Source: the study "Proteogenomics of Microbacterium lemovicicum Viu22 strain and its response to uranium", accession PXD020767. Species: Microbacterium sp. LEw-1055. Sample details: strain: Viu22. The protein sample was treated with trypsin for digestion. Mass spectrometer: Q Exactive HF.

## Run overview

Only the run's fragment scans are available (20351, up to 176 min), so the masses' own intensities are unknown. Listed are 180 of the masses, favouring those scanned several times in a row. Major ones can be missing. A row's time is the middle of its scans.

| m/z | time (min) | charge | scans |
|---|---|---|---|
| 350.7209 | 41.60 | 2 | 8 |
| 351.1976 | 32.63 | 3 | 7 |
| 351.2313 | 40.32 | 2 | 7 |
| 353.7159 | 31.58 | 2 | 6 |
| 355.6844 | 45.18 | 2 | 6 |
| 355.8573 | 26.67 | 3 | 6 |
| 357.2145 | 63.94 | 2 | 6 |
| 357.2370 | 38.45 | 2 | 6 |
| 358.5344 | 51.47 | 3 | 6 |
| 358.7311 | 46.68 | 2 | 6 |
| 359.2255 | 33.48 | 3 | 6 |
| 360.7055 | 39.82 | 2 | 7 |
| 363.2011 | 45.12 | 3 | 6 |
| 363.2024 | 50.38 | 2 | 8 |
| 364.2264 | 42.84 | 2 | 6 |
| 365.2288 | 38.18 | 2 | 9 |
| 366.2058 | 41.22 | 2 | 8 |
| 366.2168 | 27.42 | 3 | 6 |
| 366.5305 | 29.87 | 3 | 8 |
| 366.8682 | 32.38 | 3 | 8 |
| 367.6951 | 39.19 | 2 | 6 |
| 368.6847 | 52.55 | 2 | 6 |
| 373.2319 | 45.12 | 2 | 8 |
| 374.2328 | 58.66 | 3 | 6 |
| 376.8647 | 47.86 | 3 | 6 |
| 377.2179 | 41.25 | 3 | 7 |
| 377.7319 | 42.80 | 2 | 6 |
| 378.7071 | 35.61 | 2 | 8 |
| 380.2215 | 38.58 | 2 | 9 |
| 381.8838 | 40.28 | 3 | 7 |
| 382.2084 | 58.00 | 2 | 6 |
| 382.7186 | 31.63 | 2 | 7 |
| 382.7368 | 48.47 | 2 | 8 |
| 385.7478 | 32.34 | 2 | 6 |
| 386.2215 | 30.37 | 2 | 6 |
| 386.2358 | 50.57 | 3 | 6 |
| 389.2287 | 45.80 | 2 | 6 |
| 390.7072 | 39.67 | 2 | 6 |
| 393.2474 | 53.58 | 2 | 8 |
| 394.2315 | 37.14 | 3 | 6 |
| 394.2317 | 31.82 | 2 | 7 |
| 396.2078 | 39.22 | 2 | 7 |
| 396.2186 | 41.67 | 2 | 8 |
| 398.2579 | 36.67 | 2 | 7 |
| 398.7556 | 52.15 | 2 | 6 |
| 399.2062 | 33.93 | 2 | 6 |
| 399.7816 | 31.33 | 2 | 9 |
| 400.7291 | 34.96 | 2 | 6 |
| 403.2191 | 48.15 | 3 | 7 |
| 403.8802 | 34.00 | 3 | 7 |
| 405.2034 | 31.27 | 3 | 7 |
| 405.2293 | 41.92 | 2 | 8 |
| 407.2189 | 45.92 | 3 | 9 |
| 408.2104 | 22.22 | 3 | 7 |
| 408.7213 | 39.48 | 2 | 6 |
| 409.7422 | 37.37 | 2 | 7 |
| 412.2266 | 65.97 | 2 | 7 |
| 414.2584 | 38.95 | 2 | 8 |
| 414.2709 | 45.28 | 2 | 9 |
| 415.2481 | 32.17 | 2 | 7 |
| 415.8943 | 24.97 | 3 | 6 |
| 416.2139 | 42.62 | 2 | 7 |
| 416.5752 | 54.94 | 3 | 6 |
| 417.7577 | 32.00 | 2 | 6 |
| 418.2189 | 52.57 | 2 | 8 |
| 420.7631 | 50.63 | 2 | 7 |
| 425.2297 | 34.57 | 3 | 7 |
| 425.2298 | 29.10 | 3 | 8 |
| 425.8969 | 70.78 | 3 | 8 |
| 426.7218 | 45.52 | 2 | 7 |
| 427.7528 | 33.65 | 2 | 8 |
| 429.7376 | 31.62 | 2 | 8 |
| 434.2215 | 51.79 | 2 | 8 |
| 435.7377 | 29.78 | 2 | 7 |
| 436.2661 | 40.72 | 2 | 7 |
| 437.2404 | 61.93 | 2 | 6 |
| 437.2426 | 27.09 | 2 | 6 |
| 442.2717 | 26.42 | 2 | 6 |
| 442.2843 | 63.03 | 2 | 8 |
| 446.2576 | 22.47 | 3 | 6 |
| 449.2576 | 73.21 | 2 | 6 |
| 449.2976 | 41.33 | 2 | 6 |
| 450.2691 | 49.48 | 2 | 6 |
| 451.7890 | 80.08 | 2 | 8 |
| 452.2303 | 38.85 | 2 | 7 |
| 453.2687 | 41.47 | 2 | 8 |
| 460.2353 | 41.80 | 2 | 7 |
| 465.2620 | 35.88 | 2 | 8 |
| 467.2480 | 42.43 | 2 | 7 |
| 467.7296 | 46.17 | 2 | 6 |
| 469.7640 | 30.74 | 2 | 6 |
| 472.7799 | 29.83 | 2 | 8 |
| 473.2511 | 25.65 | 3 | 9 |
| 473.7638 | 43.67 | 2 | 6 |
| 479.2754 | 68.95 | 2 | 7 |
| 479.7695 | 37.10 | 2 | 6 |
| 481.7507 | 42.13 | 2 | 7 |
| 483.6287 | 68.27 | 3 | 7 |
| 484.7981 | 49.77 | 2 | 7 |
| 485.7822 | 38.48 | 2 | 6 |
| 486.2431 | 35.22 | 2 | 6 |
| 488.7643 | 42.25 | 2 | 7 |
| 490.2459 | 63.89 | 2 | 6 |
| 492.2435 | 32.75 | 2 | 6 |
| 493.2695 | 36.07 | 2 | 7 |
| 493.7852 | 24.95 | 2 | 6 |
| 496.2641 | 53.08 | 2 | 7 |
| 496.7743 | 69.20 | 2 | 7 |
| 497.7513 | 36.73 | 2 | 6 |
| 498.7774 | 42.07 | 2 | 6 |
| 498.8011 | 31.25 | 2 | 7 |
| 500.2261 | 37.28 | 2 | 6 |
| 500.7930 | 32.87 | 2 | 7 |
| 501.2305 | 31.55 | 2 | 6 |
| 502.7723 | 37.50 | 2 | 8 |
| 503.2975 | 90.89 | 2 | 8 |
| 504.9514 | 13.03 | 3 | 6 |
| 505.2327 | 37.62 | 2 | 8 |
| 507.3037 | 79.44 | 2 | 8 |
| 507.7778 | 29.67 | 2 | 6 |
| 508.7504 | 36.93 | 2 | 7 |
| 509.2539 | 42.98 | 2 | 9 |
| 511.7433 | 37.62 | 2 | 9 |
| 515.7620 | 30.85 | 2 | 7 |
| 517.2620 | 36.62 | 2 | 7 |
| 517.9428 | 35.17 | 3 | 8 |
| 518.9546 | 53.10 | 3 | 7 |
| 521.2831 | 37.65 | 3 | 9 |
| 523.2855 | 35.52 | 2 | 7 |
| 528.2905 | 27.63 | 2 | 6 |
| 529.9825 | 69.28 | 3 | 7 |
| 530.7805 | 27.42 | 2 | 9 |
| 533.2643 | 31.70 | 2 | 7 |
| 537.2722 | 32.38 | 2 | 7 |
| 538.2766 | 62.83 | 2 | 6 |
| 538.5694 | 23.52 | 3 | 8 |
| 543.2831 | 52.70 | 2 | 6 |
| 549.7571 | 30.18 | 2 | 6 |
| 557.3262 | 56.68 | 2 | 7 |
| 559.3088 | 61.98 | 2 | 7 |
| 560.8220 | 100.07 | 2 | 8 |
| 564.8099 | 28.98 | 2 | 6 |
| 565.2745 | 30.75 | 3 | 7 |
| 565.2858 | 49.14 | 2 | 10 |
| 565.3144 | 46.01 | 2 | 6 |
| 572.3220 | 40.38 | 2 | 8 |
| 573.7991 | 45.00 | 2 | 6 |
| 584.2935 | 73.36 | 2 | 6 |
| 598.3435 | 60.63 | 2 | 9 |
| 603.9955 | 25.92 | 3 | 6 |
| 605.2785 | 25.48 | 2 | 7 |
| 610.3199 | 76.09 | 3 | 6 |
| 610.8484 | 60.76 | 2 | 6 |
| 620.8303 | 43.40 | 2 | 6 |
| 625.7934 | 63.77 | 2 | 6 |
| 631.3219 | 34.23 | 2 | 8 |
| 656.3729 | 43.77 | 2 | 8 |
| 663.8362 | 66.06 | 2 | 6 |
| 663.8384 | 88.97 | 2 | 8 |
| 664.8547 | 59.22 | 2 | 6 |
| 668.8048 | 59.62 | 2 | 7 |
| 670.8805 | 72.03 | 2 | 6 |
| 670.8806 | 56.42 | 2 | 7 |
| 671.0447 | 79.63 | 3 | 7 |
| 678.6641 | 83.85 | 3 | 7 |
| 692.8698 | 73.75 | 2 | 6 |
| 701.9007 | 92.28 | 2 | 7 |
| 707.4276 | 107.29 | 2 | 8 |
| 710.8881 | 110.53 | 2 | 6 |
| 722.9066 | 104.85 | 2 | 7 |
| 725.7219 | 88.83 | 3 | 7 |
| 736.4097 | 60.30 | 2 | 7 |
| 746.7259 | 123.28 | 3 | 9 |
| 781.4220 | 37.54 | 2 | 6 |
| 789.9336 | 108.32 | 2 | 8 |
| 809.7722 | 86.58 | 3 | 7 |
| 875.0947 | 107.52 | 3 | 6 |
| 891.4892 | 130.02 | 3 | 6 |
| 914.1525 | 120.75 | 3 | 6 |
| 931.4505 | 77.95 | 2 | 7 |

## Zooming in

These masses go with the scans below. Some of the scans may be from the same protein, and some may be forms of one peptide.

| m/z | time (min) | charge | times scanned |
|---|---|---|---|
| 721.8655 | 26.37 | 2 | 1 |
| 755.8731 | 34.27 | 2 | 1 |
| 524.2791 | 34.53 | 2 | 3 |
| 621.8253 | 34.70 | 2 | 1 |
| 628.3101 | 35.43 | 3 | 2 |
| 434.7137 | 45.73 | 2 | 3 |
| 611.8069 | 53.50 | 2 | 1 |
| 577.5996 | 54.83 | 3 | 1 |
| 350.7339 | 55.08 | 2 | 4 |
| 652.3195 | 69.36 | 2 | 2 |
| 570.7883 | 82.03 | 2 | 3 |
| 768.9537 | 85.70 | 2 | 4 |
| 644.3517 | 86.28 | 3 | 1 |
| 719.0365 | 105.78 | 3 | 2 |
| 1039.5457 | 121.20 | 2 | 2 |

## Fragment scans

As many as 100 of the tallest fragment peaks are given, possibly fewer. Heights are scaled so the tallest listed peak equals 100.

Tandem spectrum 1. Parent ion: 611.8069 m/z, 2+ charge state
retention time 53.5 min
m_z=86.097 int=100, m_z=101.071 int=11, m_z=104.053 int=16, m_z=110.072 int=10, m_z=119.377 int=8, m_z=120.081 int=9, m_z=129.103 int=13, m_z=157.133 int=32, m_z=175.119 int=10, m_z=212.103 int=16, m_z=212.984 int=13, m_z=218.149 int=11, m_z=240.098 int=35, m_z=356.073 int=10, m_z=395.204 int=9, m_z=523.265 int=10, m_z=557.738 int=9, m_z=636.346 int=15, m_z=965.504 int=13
Candidate: QELTDIQYGR - 99%
Protein: branched-chain-amino-acid transaminase (DC432_04370, A0A2T7WU82, Microbacterium testaceum)
Peak annotations:
L/I immonium 86.097
b2-H2O 240.098
y5 636.346
y8 965.504
a1 101.071
y4 523.265
y1 175.119
y3 395.204

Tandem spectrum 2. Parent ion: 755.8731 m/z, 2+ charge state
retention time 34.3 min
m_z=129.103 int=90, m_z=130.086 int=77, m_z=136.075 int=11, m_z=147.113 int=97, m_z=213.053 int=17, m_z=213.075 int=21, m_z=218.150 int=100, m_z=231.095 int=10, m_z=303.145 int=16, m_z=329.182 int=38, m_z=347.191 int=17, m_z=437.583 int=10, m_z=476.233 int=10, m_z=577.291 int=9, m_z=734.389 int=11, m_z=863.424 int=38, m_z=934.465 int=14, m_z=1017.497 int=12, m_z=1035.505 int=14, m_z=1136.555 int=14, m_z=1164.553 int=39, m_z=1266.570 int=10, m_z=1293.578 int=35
Candidate: YRDVTVEATEEAK - 99%
Protein: DNA-directed RNA polymerase subunit beta' (rpoC, A0A4Y3QLJ9, Microbacterium testaceum) (or a close relative)
Peak annotations:
y2 218.150
y1 147.113
y1-H2O 129.103
y1-NH3 130.086
b10 1164.553
b7 863.424
y3-H2O 329.182
b11 1293.578
y3 347.191
b2-NH3 303.145
b9 1035.505
b8 934.465
a10 1136.555
b9-H2O 1017.497
Y immonium 136.075
b6 734.389
y4 476.233
y5 577.291

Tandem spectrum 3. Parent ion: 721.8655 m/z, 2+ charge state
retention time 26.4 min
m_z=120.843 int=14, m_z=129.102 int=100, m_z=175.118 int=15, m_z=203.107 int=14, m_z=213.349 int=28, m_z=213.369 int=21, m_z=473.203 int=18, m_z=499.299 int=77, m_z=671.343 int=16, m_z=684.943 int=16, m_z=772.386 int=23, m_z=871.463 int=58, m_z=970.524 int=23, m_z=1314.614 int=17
Candidate: KGDGDVVTGDQPVR - 99%
Peak annotations:
y4 499.299
y8 871.463
b8 772.386
y9 970.524
b5 473.203
y13 1314.614
b7 671.343
y1 175.118

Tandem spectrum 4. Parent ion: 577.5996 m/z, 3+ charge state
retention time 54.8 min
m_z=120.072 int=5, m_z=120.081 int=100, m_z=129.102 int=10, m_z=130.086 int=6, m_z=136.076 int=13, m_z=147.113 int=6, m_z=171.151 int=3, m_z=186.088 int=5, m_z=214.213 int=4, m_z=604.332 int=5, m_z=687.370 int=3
Candidate: FGQYFEAHM(ox)GAESIK - 60%
Protein: DNA-directed RNA polymerase subunit beta' (rpoC, A0A4Y3QLJ9, Microbacterium testaceum), if the peptide is right
Peak annotations:
F immonium 120.081
Y immonium 136.076
y1-H2O 129.102
y1 147.113
y1-NH3 130.086
internal-GQ 186.088
y6 604.332
y7-CH4SO 687.370

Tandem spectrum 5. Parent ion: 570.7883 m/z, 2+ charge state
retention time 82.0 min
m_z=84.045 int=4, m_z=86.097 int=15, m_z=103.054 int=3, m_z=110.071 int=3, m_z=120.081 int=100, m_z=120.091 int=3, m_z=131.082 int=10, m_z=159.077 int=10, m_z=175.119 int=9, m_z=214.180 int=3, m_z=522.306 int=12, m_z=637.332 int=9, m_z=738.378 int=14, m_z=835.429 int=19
Candidate: SAFPTDSIFR - 99%
Peak annotations:
F immonium 120.081
y7 835.429
L/I immonium 86.097
y6 738.378
y4 522.306
a2 131.082
b2 159.077
y1 175.119
y5 637.332

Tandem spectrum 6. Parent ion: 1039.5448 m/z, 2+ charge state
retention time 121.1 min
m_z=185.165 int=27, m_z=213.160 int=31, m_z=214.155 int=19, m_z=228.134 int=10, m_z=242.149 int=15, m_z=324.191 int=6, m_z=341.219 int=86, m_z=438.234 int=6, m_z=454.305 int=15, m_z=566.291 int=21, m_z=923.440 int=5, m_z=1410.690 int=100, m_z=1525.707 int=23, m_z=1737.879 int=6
Candidate: IVQLVDPGSFVELDEYVR - 90%
Peak annotations:
y12 1410.690
b3 341.219
b2 213.160
a2 185.165
y13 1525.707
y4 566.291
internal-QL-CO 214.155
b4 454.305
internal-QL 242.149
internal-VQ 228.134
b3-NH3 324.191
y15 1737.879
y7 923.440

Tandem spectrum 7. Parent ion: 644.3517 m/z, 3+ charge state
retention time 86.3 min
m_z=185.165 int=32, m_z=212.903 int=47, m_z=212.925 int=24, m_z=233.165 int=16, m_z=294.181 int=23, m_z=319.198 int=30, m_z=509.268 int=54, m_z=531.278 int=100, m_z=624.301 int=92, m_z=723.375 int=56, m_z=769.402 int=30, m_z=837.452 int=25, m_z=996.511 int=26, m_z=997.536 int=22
Candidate: FLGGHGTVIGGVIVDGGTFK - 90%
Peak annotations:
y6 624.301
y7 723.375
y5 509.268
b8 769.402
b11 996.511
y2 294.181
a2 233.165

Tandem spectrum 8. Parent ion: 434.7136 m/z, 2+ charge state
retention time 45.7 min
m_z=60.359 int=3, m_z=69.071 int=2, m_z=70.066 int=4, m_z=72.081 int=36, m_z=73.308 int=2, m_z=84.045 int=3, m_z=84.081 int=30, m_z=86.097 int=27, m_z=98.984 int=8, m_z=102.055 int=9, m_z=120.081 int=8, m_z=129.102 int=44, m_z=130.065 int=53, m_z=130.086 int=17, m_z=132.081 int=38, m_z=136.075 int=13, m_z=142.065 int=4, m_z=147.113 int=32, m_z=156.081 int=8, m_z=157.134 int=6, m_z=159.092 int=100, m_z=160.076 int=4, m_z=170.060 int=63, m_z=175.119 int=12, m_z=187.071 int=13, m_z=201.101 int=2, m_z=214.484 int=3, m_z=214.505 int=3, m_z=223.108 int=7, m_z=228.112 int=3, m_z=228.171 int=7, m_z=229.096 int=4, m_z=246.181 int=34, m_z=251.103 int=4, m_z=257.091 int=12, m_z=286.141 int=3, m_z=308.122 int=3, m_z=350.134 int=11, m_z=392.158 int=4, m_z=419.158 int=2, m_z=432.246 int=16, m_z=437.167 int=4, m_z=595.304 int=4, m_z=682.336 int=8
Candidate: WSYGEVK - 99%
Protein: a variant or close relative of DNA-directed RNA polymerase subunit beta' (rpoC, A0A4Y3QLJ9, Microbacterium testaceum)
Peak annotations:
W immonium 159.092
y1-H2O 129.102
V immonium 72.081
y2 246.181
y1 147.113
K-NH3 immonium 84.081
y1-NH3 130.086
y4 432.246
Y immonium 136.075
internal-YGE 350.134
E immonium 102.055
y6 682.336
y2-H2O 228.171
y5 595.304
internal-SYGE 437.167
E-H2O immonium 84.045
internal-SYG 308.122
internal-GEV 286.141

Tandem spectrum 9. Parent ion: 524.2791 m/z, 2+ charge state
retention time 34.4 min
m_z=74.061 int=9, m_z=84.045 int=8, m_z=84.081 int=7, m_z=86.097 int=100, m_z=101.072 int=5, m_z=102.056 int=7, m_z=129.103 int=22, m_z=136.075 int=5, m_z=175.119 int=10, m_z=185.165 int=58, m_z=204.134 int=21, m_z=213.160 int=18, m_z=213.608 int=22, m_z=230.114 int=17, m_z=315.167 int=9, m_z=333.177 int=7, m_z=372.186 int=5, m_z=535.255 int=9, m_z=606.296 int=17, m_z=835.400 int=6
Candidate: VLTQAAMEGK - 99%
Protein: DNA-directed RNA polymerase subunit beta' (rpoC, A0A4Y3QLJ9, Microbacterium testaceum)
Peak annotations:
L/I immonium 86.097
a2 185.165
y1-H2O 129.103
y2 204.134
b2 213.160
internal-TQ 230.114
y6 606.296
y5 535.255
T immonium 74.061
y3-H2O 315.167
E-H2O immonium 84.045
K-NH3 immonium 84.081
y3 333.177
E immonium 102.056
y8 835.400
Q immonium 101.072
internal-TQAA 372.186

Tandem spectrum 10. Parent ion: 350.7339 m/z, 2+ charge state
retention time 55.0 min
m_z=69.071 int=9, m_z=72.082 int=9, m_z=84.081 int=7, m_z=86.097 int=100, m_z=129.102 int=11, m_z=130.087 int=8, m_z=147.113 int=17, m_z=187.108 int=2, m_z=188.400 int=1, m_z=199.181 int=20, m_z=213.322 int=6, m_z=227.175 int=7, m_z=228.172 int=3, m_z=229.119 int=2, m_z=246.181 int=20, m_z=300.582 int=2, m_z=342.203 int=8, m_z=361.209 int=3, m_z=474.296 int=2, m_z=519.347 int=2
Candidate: unassigned

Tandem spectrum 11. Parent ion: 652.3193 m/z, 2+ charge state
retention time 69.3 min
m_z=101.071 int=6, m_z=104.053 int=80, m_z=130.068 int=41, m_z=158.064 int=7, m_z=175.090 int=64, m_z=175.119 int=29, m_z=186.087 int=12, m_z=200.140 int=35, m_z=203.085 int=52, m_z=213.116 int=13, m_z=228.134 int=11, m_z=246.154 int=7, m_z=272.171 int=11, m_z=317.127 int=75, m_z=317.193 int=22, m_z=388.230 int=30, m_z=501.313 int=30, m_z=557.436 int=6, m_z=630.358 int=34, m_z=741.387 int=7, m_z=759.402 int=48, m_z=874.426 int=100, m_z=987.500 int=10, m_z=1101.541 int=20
Candidate: MANLDEELAAAR - 99%
Peak annotations:
y8 874.426
M immonium 104.053
b3 317.127
a2 175.090
b2 203.085
y7 759.402
internal-NL-CO 200.140
y6 630.358
y5 501.313
y4 388.230
y1 175.119
y3 317.193
y10 1101.541
internal-AN 186.087
internal-NL 228.134
y9 987.500
y2 246.154
y7-H2O 741.387

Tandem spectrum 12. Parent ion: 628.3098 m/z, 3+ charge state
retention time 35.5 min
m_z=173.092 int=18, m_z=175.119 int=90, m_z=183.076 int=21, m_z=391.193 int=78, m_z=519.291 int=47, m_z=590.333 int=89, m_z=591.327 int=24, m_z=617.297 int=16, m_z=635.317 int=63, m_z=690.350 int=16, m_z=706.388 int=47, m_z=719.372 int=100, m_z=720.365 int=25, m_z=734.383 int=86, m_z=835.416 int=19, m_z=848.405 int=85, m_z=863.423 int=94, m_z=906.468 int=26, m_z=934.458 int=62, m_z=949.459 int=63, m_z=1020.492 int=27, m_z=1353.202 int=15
Compared with scan 2, this peptide measures about 372.18 Da heavier. Shared peaks include scan 2's b6, b7 and b8. Moved by the same mass: that scan's y1 to 519.291 (y4 here), y2 to 590.333 (y5 here), y3 to 719.372 (y6 here), y4 to 848.405 (y7 here), y5 to 949.459 (y8 here).
Candidate: YRDVTVEATEEAKSER - 99%
Protein: DNA-directed RNA polymerase subunit beta' (rpoC, A0A4Y3QLJ9, Microbacterium testaceum) (or a close relative)
Peak annotations:
y6 719.372
b7 863.423
y1 175.119
y5 590.333
b6 734.383
y7 848.405
y3 391.193
y8 949.459
b5 635.317
b8 934.458
y4 519.291
a6 706.388
y9 1020.492
a8 906.468
internal-AT 173.092
b5-H2O 617.297

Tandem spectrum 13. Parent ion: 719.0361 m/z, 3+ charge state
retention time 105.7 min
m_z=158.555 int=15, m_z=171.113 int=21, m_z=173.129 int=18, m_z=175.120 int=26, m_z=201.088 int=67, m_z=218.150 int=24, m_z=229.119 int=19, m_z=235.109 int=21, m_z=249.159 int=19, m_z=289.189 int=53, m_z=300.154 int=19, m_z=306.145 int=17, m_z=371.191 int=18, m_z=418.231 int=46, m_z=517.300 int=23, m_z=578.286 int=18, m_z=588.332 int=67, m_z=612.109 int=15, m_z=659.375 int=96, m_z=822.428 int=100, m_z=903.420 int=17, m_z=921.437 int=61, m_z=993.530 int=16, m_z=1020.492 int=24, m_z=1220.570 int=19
Candidate: KTGQYVEDVAELYAAVEAAK - 99%
Peak annotations:
y8 822.428
y7 659.375
y6 588.332
internal-AE 201.088
b8 921.437
y3 289.189
y4 418.231
b9 1020.492
y2 218.150
y5 517.300
internal-YA 235.109
internal-VA 171.113
internal-VE 229.119
internal-VAE 300.154
b11 1220.570
b5 578.286
internal-AAVE 371.191
internal-YAA 306.145
b8-H2O 903.420

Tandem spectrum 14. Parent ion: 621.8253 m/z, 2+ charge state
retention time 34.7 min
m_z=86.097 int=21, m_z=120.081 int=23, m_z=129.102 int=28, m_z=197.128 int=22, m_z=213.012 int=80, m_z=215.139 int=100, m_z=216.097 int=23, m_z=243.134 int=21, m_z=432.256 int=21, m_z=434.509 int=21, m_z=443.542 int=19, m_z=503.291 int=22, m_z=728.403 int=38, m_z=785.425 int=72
Candidate: EISQGPQAGSLR - 90%
Peak annotations:
a2 215.139
y8 785.425
y7 728.403
internal-SQ 216.097
y5 503.291
L/I immonium 86.097
b2 243.134
y4 432.256

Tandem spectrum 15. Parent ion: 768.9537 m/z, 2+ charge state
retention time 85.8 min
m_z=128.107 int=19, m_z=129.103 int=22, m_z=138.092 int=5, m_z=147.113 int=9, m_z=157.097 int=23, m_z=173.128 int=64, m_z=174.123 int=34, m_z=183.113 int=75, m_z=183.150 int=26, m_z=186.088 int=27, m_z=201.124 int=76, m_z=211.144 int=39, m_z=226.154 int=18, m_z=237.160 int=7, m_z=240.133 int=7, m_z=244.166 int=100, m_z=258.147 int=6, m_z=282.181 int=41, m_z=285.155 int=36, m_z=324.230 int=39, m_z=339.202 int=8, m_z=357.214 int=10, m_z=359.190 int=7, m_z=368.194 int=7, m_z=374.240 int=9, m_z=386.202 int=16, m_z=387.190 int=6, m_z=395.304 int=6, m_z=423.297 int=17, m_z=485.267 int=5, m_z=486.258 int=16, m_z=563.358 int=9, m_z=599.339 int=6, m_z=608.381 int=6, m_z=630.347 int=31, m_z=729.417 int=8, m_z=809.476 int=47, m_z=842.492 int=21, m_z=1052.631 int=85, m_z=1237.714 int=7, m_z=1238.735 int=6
Candidate: VTVGQPILVGTLDPK - 99%
Protein: a variant or close relative of DNA-directed RNA polymerase subunit beta' (rpoC, A0A4Y3QLJ9, Microbacterium testaceum)
Peak annotations:
y2 244.166
y10 1052.631
b2 201.124
b2-H2O 183.113
a2 173.128
b3-H2O 282.181
internal-PI 211.144
internal-PIL 324.230
internal-VGQ 285.155
y6 630.347
internal-GQ 186.088
internal-PI-CO 183.150
internal-VG 157.097
y1-H2O 129.103
y8 842.492
y2-H2O 226.154
internal-PILV 423.297
internal-TVGQ 386.202
b4 357.214
y1 147.113
y7 729.417
b4-H2O 339.202
y12 1237.714
y3 359.190
internal-TVG-H2O 240.133
internal-GTLD 387.190
internal-TVG 258.147
b5 485.267

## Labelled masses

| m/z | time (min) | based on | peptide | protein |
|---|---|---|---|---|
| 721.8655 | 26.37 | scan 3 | KGDGDVVTGDQPVR | - |
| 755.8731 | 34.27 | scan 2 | YRDVTVEATEEAK | rpoC (or a close relative) |
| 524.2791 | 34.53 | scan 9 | VLTQAAMEGK | rpoC |
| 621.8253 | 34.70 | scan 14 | EISQGPQAGSLR | - |
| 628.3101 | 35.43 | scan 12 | YRDVTVEATEEAKSER | rpoC (or a close relative) |
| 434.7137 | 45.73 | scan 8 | WSYGEVK | a variant or close relative of rpoC |
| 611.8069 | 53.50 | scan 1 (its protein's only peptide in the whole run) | QELTDIQYGR | branched-chain-amino-acid transaminase (A0A2T7WU82) (rests on one peptide) |
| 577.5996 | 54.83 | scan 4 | FGQYFEAHM(ox)GAESIK (uncertain) | rpoC, if the peptide is right |
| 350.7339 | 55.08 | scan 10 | unknown | - |
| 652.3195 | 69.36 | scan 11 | MANLDEELAAAR | - |
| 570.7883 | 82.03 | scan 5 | SAFPTDSIFR | - |
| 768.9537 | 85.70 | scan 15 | VTVGQPILVGTLDPK | a variant or close relative of rpoC |
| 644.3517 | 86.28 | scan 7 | FLGGHGTVIGGVIVDGGTFK | - |
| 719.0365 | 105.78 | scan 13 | KTGQYVEDVAELYAAVEAAK | - |
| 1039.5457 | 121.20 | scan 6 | IVQLVDPGSFVELDEYVR | - |

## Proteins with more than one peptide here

- Scans 2, 8, 9, 12 and 15: 5 peptides of DNA-directed RNA polymerase subunit beta' (rpoC, A0A4Y3QLJ9, Microbacterium testaceum) or of its close relatives. Scan 4 may belong here too.